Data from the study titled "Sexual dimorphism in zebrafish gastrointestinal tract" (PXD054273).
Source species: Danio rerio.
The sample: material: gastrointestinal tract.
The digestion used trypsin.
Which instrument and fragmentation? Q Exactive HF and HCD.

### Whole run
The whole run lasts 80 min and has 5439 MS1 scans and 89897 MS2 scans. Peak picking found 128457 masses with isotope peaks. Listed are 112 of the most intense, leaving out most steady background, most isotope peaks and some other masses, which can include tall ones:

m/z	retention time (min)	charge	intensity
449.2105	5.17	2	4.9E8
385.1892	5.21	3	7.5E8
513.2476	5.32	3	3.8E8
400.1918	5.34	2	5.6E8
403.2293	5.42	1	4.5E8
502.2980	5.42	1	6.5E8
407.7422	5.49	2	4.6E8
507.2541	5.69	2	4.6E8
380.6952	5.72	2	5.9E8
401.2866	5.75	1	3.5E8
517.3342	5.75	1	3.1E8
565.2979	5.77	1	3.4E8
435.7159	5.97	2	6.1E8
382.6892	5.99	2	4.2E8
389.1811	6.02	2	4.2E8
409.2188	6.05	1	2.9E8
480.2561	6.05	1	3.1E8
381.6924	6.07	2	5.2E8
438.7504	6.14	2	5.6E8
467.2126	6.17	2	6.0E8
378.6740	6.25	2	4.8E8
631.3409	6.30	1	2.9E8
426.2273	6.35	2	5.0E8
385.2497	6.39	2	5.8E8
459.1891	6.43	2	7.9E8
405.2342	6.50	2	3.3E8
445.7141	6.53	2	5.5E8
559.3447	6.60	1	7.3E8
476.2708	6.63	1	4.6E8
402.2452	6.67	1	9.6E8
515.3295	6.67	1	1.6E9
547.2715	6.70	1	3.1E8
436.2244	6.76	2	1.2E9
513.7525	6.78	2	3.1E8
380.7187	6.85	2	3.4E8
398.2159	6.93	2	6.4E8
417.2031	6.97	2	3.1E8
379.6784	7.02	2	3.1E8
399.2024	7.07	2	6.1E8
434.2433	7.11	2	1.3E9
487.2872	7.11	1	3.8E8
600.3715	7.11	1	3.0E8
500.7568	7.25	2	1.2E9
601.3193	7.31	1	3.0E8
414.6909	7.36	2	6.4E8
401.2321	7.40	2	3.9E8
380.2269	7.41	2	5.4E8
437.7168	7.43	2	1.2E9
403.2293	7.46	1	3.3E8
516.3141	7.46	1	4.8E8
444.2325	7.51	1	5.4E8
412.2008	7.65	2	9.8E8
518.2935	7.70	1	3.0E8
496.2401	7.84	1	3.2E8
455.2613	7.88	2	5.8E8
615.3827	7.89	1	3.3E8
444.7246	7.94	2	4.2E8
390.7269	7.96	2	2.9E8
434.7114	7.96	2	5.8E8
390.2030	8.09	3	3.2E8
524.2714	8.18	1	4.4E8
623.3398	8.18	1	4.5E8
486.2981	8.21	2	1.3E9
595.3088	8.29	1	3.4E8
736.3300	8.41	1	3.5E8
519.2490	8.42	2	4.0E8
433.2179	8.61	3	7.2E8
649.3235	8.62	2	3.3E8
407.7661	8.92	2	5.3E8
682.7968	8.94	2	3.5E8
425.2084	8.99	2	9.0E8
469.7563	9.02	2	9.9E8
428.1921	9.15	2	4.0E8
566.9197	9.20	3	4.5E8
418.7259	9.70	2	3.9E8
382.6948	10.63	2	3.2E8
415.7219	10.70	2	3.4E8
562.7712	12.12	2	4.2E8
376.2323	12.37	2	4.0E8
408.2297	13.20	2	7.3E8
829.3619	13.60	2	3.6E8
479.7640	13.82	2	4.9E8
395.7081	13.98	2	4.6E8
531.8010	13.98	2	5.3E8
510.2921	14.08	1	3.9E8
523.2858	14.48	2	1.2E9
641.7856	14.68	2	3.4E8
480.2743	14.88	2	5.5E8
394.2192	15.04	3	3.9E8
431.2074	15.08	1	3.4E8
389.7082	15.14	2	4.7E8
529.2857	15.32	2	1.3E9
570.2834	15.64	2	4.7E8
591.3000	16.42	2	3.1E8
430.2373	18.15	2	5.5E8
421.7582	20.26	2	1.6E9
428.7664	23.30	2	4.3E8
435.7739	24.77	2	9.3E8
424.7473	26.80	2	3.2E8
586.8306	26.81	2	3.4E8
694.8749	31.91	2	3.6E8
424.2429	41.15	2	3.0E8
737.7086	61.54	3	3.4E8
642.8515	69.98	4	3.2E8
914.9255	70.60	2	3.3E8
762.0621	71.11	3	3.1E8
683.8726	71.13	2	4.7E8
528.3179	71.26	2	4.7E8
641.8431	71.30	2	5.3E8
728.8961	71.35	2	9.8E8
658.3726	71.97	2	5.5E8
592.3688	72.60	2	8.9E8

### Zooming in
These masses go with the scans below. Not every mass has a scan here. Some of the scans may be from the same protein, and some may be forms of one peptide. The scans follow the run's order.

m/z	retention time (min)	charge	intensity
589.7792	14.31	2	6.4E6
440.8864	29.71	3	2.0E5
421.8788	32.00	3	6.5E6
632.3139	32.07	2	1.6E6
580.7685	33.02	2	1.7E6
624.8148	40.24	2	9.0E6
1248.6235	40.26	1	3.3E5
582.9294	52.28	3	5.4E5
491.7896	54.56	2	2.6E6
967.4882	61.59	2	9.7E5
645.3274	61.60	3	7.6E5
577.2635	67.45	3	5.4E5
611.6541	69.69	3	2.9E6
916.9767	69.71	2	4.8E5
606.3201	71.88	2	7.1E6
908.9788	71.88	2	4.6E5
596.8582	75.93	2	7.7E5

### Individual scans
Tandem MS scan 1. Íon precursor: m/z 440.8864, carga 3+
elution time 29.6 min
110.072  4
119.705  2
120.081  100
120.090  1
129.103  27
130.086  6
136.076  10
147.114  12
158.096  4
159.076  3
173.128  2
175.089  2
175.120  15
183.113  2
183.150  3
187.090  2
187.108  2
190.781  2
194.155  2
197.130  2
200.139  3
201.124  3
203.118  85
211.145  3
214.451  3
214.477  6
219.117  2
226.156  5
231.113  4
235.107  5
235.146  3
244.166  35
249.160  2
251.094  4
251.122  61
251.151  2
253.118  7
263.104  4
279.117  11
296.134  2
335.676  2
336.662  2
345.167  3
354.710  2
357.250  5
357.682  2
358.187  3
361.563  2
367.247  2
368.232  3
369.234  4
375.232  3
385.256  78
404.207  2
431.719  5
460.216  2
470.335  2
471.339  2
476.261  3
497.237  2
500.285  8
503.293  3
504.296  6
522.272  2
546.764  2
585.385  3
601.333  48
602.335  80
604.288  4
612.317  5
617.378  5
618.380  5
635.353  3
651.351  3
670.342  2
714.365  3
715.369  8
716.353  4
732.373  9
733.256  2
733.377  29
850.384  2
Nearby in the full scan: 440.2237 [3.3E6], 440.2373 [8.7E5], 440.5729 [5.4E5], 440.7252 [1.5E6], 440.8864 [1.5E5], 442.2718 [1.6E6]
Possible peptides: {"IDVEGHH[Carbamidomethyl]FGPR": 0.70}
Source protein: Glycerophosphocholine cholinephosphodiesterase ENPP6 (enpp6, Q5BKW7), if the peptide is right
Assigned peaks: imm. H = 110.07, imm. F = 120.08, y1 = 175.12, a2 = 201.12, y5²⁺ = 335.68, y6²⁺ = 404.21, y4 = 476.26, y8²⁺ = 497.24, y9²⁺ = 546.76, y10²⁺ = 604.29, y5 = 670.34

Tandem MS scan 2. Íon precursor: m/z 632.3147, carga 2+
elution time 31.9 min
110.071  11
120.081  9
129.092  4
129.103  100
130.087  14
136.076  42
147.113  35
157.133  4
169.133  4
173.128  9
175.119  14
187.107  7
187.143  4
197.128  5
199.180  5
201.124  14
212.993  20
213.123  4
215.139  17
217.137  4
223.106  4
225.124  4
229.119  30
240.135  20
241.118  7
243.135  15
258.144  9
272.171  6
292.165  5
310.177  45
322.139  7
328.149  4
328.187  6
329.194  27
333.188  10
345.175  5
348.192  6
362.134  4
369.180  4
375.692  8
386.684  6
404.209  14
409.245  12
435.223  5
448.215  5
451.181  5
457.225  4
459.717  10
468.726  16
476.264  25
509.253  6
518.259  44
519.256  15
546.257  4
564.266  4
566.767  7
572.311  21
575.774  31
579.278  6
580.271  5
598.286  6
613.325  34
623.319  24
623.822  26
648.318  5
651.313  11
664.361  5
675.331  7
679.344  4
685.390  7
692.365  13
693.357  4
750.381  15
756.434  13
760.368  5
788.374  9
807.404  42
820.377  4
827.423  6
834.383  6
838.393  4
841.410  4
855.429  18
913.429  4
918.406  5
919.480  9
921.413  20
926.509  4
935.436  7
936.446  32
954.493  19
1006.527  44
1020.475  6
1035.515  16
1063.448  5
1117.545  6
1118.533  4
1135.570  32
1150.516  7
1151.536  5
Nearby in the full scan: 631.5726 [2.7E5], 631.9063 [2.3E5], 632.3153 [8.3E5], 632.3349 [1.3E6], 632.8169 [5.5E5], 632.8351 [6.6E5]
Possible peptides: {"IDVEGHHFGPR": 0.99}
Source protein: Glycerophosphocholine cholinephosphodiesterase ENPP6 (enpp6, Q5BKW7)
Assigned peaks: imm. H = 110.07, imm. F = 120.08, y1 = 175.12, a2 = 201.12, b2 = 229.12, y2 = 272.17, b3-H2O = 310.18, b3 = 328.19, y3 = 329.19, y6²⁺ = 375.69, y7²⁺ = 404.21, b4 = 457.23, y8-H2O²⁺ = 459.72, y8²⁺ = 468.73, y4 = 476.26, y9-H2O²⁺ = 509.25, y9²⁺ = 518.26, y10-H2O²⁺ = 566.77, y10²⁺ = 575.77, y5 = 613.33, precursor-H2O²⁺ = 623.32, precursor-H2O²⁺ 13C = 623.82, b6 = 651.31, y6 = 750.38, b7 = 788.37, y7 = 807.40, b8 = 935.44, y8 = 936.45, y9 = 1035.52
Probable second peptide in the scan: KESYAIYVYK (2+, m/z 632.33): y1 = 147.11, b2 = 258.14, b3 = 345.18, y3 = 409.25, y4 = 572.31, b5 = 579.28, y5 = 685.39, b6 = 692.37, y6 = 756.43, b7 = 855.43, b8 = 954.49, y8 = 1006.53, y9 = 1135.57

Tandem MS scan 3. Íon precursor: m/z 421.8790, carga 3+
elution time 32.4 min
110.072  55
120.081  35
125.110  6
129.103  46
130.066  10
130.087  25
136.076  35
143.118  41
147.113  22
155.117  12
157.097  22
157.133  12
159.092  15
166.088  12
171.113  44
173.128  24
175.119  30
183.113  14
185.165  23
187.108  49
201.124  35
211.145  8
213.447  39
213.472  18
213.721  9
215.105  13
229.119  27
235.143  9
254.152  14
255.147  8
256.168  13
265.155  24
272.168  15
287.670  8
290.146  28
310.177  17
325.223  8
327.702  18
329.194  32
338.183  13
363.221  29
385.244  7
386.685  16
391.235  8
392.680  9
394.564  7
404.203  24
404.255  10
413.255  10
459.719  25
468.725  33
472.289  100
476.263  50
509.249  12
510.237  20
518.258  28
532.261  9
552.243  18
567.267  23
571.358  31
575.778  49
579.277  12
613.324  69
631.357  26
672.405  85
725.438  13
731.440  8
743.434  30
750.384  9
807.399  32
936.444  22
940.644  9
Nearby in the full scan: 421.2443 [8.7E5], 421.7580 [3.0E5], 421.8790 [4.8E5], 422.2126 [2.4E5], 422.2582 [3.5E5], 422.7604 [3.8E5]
The same neutral mass as scan 2, in a different charge state and at about the same time. The peaks in common include scan 2's y5, y6, y7, y7²⁺, y8, y8²⁺, y9²⁺ and y10²⁺.
Possible peptides: {"IDVEGHHFGPR": 0.99}
Source protein: Glycerophosphocholine cholinephosphodiesterase ENPP6 (enpp6, Q5BKW7)
Assigned peaks: imm. H = 110.07, imm. F = 120.08, y1 = 175.12, a2 = 201.12, b2 = 229.12, y2-NH3 = 255.15, y2 = 272.17, b3-H2O = 310.18, y3 = 329.19, y7²⁺ = 404.20, y8-H2O²⁺ = 459.72, y8²⁺ = 468.73, y4 = 476.26, y9-H2O²⁺ = 509.25, y9²⁺ = 518.26, y10-NH3²⁺ = 567.27, y10²⁺ = 575.78, y5 = 613.32, y6 = 750.38, y7 = 807.40, y8 = 936.44

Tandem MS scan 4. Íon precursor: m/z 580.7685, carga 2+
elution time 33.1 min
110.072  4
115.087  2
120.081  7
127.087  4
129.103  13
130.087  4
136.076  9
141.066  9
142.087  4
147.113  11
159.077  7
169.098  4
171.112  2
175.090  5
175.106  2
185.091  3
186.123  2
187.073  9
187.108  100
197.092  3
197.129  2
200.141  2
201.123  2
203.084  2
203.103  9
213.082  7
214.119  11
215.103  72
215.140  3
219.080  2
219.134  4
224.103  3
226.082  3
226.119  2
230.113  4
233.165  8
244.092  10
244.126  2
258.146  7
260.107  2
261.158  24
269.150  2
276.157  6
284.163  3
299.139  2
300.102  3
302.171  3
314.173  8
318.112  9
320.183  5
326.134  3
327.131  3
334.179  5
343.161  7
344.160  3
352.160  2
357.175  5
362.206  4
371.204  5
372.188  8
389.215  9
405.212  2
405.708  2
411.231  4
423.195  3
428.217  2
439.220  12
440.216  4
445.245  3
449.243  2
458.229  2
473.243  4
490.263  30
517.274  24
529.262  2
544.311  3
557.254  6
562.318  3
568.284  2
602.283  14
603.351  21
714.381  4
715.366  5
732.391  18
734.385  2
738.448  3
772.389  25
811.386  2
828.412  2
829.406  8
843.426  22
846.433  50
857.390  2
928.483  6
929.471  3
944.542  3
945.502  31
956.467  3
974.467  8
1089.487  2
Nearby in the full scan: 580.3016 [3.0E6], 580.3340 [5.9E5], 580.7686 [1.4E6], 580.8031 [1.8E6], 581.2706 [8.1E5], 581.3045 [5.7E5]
Possible peptides: {"ADMAGIYYEK": 0.99}
Source protein: Glycerophosphocholine cholinephosphodiesterase ENPP6 (enpp6, Q5BKW7)
Assigned peaks: y1-H2O = 129.10, y1-NH3 = 130.09, imm. Y = 136.08, y1 = 147.11, a2 = 159.08, b2 = 187.07, y2-H2O = 258.15, y2 = 276.16, b3-H2O = 300.10, b3 = 318.11, y3 = 439.22, y4 = 602.28, y5 = 715.37, y6 = 772.39, y7 = 843.43, y8-H2O = 956.47, y8 = 974.47, y9 = 1089.49

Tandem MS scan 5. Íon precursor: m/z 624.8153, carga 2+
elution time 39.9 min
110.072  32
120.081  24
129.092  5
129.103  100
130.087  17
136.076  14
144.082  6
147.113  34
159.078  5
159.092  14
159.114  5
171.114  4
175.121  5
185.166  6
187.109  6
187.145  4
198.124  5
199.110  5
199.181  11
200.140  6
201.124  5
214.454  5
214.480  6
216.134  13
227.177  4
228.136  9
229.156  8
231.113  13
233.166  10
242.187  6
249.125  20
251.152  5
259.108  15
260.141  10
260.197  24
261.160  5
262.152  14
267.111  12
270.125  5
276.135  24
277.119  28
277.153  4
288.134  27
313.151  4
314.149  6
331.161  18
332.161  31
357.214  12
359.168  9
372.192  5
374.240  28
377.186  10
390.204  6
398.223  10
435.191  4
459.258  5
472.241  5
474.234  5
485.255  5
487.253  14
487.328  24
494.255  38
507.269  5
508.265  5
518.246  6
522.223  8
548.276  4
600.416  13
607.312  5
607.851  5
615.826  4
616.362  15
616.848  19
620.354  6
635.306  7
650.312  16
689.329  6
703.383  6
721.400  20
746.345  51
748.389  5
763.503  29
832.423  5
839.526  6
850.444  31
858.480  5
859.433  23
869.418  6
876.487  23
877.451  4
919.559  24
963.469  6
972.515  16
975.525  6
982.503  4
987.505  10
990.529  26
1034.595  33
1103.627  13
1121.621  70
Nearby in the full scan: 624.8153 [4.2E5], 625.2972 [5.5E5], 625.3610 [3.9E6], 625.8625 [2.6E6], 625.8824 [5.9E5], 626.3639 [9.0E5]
Possible peptides: {"EFLIGTNPDSR": 0.99}
Source protein: Glycerophosphocholine cholinephosphodiesterase ENPP6 (enpp6, Q5BKW7)
Assigned peaks: imm. F = 120.08, y1 = 175.12, a2 = 249.13, b2-H2O = 259.11, y2 = 262.15, b2 = 277.12, y3-H2O = 359.17, b3-H2O = 372.19, b3 = 390.20, y4 = 474.23, y6 = 689.33, y7 = 746.35, y8 = 859.43, y9 = 972.52
Probable second peptide in the scan: KSDGVYIINLK (2+, m/z 625.36): y1 = 147.11, b2 = 216.13, y2 = 260.20, b3 = 331.16, y3 = 374.24, b5 = 487.25, y4 = 487.33, b8 = 876.49, b9 = 990.53, y9 = 1034.60, y10 = 1121.62

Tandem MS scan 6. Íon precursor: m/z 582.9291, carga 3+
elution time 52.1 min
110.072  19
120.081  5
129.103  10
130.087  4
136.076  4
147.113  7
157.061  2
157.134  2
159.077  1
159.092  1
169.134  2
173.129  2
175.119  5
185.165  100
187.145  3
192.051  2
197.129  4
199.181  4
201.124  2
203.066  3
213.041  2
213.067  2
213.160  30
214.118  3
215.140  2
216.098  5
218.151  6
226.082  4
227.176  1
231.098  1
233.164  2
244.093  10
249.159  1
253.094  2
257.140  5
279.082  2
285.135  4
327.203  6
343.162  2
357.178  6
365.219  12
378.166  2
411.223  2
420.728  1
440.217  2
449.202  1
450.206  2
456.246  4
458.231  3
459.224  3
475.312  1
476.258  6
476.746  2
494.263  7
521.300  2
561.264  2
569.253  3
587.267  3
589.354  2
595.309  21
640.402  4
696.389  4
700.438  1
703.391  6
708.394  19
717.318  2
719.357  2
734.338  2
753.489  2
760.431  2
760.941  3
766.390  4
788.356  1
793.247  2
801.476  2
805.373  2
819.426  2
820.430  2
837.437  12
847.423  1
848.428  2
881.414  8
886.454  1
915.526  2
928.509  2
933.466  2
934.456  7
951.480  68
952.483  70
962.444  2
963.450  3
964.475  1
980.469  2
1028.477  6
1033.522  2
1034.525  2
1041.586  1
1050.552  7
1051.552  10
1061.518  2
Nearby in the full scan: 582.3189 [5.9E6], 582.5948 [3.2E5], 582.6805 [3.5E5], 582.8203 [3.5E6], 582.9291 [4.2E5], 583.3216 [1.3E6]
Possible peptides: {"HDYM[Oxidation]DDLHNLPGFR with an M+1 precursor": 0.55}
Source protein: Glycerophosphocholine cholinephosphodiesterase ENPP6 (enpp6, Q5BKW7), if the peptide is right
Assigned peaks: imm. H = 110.07, imm. F = 120.08, imm. Y = 136.08, y1 = 175.12, b2 = 253.09, y7²⁺ = 420.73, y4 = 476.26, precursor-CH4SO³⁺ = 561.26, y6 = 703.39, b6 = 793.25, y9-H2O = 1050.55, y9-H2O 13C = 1051.55

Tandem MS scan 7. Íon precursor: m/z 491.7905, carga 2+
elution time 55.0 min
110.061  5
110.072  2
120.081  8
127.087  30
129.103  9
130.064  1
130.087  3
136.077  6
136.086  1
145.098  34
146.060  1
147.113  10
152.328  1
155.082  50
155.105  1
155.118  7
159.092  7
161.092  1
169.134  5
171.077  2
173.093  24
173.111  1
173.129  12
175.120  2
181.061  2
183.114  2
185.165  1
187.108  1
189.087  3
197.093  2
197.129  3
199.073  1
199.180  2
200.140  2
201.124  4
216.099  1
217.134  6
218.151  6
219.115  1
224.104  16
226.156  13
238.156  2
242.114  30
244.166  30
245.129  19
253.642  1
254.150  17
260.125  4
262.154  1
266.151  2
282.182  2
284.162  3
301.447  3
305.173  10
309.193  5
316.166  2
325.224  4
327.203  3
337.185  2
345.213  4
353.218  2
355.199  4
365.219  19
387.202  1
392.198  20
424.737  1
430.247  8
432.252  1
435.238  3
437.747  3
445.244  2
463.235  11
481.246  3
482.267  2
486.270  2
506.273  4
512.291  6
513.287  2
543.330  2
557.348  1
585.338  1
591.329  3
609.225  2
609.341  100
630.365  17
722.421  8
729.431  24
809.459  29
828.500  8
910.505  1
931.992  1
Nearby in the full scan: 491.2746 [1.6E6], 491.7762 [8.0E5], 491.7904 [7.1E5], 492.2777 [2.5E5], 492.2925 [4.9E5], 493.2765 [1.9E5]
Possible peptides: {"GPVVSLWPK": 0.99}
Source protein: Glycerophosphocholine cholinephosphodiesterase ENPP6 (enpp6, Q5BKW7)
Assigned peaks: a2 = 127.09, y1-H2O = 129.10, y1-NH3 = 130.09, y1 = 147.11, b2 = 155.08, imm. W = 159.09, a3 = 226.16, y2 = 244.17, b3 = 254.15, a4 = 325.22, b4 = 353.22, y6²⁺ = 365.22, internal SLW = 387.20, y3 = 430.25, internal VSLW = 486.27, y4 = 543.33, y5 = 630.37, y6 = 729.43, y7 = 828.50
Probable second peptide in the scan: ATSIPFFAK (2+, m/z 491.27): b2 = 173.09, y2 = 218.15, b3 = 260.13, y4 = 512.29, y5 = 609.34, y6 = 722.42, y7 = 809.46, y8 = 910.51

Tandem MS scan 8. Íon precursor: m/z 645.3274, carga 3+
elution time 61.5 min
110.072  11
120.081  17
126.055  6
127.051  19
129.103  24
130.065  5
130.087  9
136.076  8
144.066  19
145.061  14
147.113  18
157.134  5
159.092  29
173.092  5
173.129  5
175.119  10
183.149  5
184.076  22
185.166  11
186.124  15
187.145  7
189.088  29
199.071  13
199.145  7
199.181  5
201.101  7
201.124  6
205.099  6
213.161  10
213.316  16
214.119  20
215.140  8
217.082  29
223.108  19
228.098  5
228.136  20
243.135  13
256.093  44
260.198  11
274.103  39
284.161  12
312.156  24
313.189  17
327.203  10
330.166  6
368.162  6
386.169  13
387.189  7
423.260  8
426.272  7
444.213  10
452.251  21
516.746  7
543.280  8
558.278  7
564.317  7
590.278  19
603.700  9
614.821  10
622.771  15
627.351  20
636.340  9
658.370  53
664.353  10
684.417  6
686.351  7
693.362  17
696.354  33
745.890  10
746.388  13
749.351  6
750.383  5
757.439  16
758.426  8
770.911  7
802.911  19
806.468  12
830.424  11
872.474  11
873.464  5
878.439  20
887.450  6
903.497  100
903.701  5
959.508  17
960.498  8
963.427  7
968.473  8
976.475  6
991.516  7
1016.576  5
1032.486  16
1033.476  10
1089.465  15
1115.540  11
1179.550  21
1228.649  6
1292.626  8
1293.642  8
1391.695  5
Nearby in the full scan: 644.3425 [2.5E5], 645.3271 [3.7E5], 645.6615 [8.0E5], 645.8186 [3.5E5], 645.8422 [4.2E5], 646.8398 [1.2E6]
Possible peptides: {"DTINVVLFSDHGM[Oxidation]TQLK": 0.99}
Source protein: Glycerophosphocholine cholinephosphodiesterase ENPP6 (enpp6, Q5BKW7)
Assigned peaks: imm. H = 110.07, imm. F = 120.08, y1-H2O = 129.10, y1-NH3 = 130.09, y1 = 147.11, a2 = 189.09, b2-H2O = 199.07, b2 = 217.08, y2 = 260.20, b3-H2O = 312.16, internal NVV = 313.19, internal INV = 327.20, b3 = 330.17, internal INVV = 426.27, b4 = 444.21, y9²⁺ = 516.75, b5 = 543.28, y10-CH4SO²⁺ = 558.28, y10²⁺ = 590.28, y5 = 636.34, y12-CH4SO²⁺ = 664.35, y6 = 693.36, y12²⁺ = 696.35, y13²⁺ = 745.89, y13²⁺ 13C = 746.39, y14-CH4SO²⁺ = 770.91, y14²⁺ = 802.91, y7 = 830.42, y9 = 1032.49, y10 = 1179.55, y11 = 1292.63, y12 = 1391.70
Probable second peptide in the scan: GSELPLEQAFAK (2+, m/z 645.34): b2 = 145.06, b3 = 274.10, b4 = 387.19, y5 = 564.32, y8 = 903.50, y9 = 1016.58

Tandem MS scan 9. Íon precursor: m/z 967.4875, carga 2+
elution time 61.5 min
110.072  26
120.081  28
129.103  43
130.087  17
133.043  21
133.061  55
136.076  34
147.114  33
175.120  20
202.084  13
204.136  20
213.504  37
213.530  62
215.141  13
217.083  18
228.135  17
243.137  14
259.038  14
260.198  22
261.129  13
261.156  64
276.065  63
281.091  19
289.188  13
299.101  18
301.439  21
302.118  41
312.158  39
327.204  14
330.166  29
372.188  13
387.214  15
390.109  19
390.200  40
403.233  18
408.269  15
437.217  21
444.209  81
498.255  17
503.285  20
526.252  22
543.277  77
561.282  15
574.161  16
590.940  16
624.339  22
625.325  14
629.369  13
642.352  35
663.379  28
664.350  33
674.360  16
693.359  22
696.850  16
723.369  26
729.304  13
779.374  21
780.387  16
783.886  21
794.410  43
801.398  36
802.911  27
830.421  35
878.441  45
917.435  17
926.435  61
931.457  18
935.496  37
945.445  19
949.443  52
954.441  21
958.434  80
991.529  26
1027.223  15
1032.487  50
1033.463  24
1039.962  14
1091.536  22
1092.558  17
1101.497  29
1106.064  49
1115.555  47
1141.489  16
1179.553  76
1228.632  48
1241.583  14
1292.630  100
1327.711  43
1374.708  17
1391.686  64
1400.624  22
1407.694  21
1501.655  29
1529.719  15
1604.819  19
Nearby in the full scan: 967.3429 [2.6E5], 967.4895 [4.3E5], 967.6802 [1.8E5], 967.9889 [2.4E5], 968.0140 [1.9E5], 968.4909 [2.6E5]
The same neutral mass as scan 8, in a different charge state and at about the same time. The peaks in common include scan 8's y2, y6, y7, y9, y10, y11, y12 and y14²⁺.
Possible peptides: {"DTINVVLFSDHGM[Oxidation]TQLK": 0.99}
Source protein: Glycerophosphocholine cholinephosphodiesterase ENPP6 (enpp6, Q5BKW7)
Assigned peaks: imm. H = 110.07, imm. F = 120.08, y1-H2O = 129.10, y1-NH3 = 130.09, y1 = 147.11, b2 = 217.08, y2 = 260.20, b3-H2O = 312.16, internal INV = 327.20, b3 = 330.17, b4 = 444.21, b5-NH3 = 526.25, b5 = 543.28, b6-H2O = 624.34, b6-NH3 = 625.33, b6 = 642.35, y6 = 693.36, y14-NH3²⁺ = 794.41, y14²⁺ = 802.91, y7 = 830.42, precursor-CH4SO²⁺ = 935.50, y8 = 945.45, y9 = 1032.49, y10-CH4SO = 1115.56, y10 = 1179.55, y11-CH4SO = 1228.63, y11 = 1292.63, y12-CH4SO = 1327.71, y12 = 1391.69, b14-NH3 = 1529.72, y14 = 1604.82

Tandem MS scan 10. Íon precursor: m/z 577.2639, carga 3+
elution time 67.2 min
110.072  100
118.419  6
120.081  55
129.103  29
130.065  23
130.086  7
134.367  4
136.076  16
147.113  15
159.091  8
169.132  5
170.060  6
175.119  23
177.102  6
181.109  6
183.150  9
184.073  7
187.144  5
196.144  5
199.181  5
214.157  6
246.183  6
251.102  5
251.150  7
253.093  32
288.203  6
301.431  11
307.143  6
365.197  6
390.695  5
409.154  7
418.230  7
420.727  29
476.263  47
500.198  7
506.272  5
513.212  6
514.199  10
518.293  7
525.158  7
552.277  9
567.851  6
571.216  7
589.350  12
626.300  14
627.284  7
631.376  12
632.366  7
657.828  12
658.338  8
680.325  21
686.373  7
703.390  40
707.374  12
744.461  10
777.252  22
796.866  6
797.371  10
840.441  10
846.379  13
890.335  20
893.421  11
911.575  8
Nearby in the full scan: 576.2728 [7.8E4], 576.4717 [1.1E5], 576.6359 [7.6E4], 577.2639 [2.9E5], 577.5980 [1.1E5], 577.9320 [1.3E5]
Possible peptides: {"HDYMDDLHNLPGFR": 0.99}
Source protein: Glycerophosphocholine cholinephosphodiesterase ENPP6 (enpp6, Q5BKW7)
Assigned peaks: imm. H = 110.07, imm. F = 120.08, imm. Y = 136.08, y1 = 175.12, internal LH = 251.15, b2 = 253.09, y7²⁺ = 420.73, y4 = 476.26, b8²⁺ = 514.20, b9²⁺ = 571.22, y5 = 589.35, y11²⁺ = 657.83, y6-NH3 = 686.37, y6 = 703.39, b6 = 777.25, y13²⁺ = 796.87, y13²⁺ 13C = 797.37, y7 = 840.44, b7 = 890.34

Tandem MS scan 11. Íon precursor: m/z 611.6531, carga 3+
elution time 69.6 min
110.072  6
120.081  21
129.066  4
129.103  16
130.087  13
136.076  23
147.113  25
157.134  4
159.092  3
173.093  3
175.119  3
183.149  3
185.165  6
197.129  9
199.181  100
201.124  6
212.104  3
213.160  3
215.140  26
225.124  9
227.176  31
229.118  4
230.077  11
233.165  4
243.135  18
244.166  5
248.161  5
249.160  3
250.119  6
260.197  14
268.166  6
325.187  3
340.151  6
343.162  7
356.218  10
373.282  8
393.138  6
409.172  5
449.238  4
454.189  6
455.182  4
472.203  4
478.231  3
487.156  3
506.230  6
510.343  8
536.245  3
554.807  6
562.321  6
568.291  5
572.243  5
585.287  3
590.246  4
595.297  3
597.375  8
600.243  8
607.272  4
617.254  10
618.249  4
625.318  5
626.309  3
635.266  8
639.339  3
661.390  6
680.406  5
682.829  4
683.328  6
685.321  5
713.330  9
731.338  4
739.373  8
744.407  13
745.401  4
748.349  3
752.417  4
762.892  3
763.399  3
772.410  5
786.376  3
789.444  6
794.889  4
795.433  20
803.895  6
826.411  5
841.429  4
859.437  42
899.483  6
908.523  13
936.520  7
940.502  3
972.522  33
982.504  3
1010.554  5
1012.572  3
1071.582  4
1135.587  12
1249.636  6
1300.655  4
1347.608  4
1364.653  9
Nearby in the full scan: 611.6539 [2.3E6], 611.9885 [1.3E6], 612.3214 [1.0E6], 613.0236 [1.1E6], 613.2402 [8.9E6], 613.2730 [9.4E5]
Possible peptides: {"IIELDNYIN[Deamidated]M[Oxidation]SHIIK": 0.99}
Source protein: Glycerophosphocholine cholinephosphodiesterase ENPP6 (enpp6, Q5BKW7)
Assigned peaks: imm. H = 110.07, y1-H2O = 129.10, y1-NH3 = 130.09, imm. Y = 136.08, y1 = 147.11, a2 = 199.18, internal LD-CO = 201.12, internal IE-CO = 215.14, internal IE-H2O = 225.12, b2 = 227.18, internal LD = 229.12, internal DN = 230.08, internal IE = 243.14, y2 = 260.20, internal LDN = 343.16, b3 = 356.22, y3 = 373.28, internal DNY = 393.14, internal ELDN = 472.20, internal LDNY = 506.23, y4 = 510.34, y9²⁺ = 568.29, y5 = 597.38, y10²⁺ = 625.32, y6-CH4SO = 680.41, y11²⁺ = 682.83, y11²⁺ 13C = 683.33, y12²⁺ = 739.37, y6 = 744.41, y13-H2O²⁺ = 794.89, y7-CH4SO = 795.43, y13²⁺ = 803.90, y7-H2O = 841.43, y7 = 859.44, y8-CH4SO = 908.52, y8 = 972.52, y9-CH4SO = 1071.58, y9 = 1135.59, y10 = 1249.64, y11-CH4SO = 1300.66, y11 = 1364.65

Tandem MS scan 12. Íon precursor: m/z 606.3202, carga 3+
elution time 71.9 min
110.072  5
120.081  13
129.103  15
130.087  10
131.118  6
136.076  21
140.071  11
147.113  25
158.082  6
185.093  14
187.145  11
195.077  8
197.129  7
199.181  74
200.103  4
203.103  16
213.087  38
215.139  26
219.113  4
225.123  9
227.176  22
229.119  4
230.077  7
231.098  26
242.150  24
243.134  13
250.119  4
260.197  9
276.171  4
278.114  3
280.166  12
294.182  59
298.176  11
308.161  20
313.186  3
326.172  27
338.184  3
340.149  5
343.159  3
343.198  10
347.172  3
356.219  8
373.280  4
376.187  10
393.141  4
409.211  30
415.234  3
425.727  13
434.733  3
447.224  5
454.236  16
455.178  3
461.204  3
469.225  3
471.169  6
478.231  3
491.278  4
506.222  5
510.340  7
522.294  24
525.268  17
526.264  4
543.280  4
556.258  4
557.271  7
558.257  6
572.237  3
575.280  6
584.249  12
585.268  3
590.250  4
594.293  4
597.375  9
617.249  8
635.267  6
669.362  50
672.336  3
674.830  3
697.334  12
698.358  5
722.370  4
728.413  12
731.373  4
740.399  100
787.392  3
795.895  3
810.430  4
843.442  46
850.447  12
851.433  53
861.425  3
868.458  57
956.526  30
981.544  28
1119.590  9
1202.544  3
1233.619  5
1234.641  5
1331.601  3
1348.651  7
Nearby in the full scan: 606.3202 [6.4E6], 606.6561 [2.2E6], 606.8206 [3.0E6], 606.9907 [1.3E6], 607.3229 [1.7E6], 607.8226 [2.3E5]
Compared with scan 11, the neutral mass is about 16.00 Da lighter. Shared peaks include scan 11's b2, b3, y1, y2, y3, y4 and y5. Shifted by that mass: scan 11's y6 to 728.41, y7 to 843.44, y8 to 956.53, y9 to 1119.59, y10 to 1233.62.
Possible peptides: {"IIELDNYIN[Deamidated]MSHIIK": 0.99}
Source protein: Glycerophosphocholine cholinephosphodiesterase ENPP6 (enpp6, Q5BKW7)
Assigned peaks: imm. H = 110.07, y1-H2O = 129.10, y1-NH3 = 130.09, imm. Y = 136.08, y1 = 147.11, y3²⁺ = 187.15, a2 = 199.18, b2 = 227.18, y2 = 260.20, internal SHI = 338.18, internal LDN = 343.16, b3 = 356.22, y3 = 373.28, internal DNY = 393.14, internal MSHI = 469.23, internal N[Deamidated]MSH = 471.17, internal LDNY = 506.22, y4 = 510.34, y5 = 597.38, y11²⁺ = 674.83, y12-H2O²⁺ = 722.37, y6 = 728.41, y12²⁺ = 731.37, y13-NH3²⁺ = 787.39, y13²⁺ = 795.90, y7 = 843.44, y8 = 956.53, y9 = 1119.59, y10 = 1233.62, y11 = 1348.65

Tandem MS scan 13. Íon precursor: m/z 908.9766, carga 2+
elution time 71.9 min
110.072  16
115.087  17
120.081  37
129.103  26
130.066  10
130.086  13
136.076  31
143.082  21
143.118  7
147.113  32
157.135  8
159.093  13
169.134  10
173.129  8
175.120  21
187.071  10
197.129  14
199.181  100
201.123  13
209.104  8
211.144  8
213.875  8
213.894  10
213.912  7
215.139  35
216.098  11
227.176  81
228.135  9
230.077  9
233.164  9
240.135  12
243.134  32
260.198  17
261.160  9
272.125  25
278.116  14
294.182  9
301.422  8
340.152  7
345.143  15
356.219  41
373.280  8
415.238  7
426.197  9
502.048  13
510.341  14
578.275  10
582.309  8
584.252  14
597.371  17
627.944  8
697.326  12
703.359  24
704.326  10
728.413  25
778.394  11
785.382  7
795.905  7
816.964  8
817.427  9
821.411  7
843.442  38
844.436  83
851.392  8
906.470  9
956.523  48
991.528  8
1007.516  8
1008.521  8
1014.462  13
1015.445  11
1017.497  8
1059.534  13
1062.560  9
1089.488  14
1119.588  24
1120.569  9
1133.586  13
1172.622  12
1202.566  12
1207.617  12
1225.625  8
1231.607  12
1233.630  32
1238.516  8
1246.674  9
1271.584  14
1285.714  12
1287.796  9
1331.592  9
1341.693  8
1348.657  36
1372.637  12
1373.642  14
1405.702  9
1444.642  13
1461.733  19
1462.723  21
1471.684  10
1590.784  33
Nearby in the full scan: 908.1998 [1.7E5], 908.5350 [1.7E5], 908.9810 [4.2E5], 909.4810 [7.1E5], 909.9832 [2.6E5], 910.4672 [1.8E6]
Same neutral mass as scan 12, in a different charge state and at about the same time. The peaks in common include scan 12's y4, y5, y6, y7, y8, y9, y10 and y11.
Possible peptides: {"IIELDNYIN[Deamidated]MSHIIK": 0.99}
Source protein: Glycerophosphocholine cholinephosphodiesterase ENPP6 (enpp6, Q5BKW7)
Assigned peaks: imm. H = 110.07, y1-H2O = 129.10, y1-NH3 = 130.09, imm. Y = 136.08, y1 = 147.11, a2 = 199.18, b2 = 227.18, y2 = 260.20, b3 = 356.22, y3 = 373.28, y4 = 510.34, y5 = 597.37, y6 = 728.41, y7 = 843.44, y8 = 956.52, y9 = 1119.59, b10-H2O = 1202.57, y10 = 1233.63, y11 = 1348.66, y12 = 1461.73, y13 = 1590.78

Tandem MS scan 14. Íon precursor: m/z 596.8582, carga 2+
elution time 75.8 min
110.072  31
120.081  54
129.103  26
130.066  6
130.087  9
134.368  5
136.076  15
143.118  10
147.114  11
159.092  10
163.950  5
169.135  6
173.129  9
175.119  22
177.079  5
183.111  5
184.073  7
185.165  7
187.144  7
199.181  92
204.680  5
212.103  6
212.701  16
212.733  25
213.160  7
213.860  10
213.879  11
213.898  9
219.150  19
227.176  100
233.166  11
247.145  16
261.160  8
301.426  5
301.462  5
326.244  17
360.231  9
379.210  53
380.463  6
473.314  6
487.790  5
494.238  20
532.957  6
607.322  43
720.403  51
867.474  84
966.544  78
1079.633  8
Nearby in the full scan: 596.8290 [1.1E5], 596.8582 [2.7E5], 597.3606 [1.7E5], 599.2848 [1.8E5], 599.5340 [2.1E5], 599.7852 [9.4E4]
Possible peptides: {"LLVFLIDGFR": 0.99}
Source protein: Glycerophosphocholine cholinephosphodiesterase ENPP6 (enpp6, Q5BKW7)
Assigned peaks: imm. F = 120.08, y1 = 175.12, internal LV-CO = 185.17, a2 = 199.18, internal LV = 213.16, internal VF-CO = 219.15, b2 = 227.18, internal FL-CO = 233.17, internal VF = 247.15, internal FL = 261.16, b3 = 326.24, internal LVF = 360.23, y3 = 379.21, b4 = 473.31, y4 = 494.24, y5 = 607.32, y6 = 720.40, y7 = 867.47, y8 = 966.54, y9 = 1079.63

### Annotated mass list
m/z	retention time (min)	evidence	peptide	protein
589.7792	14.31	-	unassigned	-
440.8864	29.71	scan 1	IDVEGHH[Carbamidomethyl]FGPR (uncertain)	enpp6, if the peptide is right
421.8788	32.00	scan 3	IDVEGHHFGPR	enpp6
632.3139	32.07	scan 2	IDVEGHHFGPR	enpp6
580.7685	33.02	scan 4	ADMAGIYYEK	enpp6
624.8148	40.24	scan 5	EFLIGTNPDSR	enpp6
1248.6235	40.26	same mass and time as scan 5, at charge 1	EFLIGTNPDSR	enpp6
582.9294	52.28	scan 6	HDYM[Oxidation]DDLHNLPGFR with an M+1 precursor (uncertain)	enpp6, if the peptide is right
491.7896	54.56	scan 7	GPVVSLWPK	enpp6
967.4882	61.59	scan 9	DTINVVLFSDHGM[Oxidation]TQLK	enpp6
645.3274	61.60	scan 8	DTINVVLFSDHGM[Oxidation]TQLK	enpp6
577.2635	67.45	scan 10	HDYMDDLHNLPGFR	enpp6
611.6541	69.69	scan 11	IIELDNYIN[Deamidated]M[Oxidation]SHIIK	enpp6
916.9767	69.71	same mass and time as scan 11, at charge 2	IIELDNYIN[Deamidated]M[Oxidation]SHIIK	enpp6
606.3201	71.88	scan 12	IIELDNYIN[Deamidated]MSHIIK	enpp6
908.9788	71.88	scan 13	IIELDNYIN[Deamidated]MSHIIK	enpp6
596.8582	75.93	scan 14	LLVFLIDGFR	enpp6

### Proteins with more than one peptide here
- Scans 2, 3, 4, 5, 7, 8, 9, 10, 11, 12, 13 and 14: 8 peptides of Glycerophosphocholine cholinephosphodiesterase ENPP6 (enpp6, Q5BKW7). These scans cover residues 26-49, 100-110, 180-200, 229-245, 250-264 and 269-277 of its 438 residues. Scans 1 and 6 may belong here too.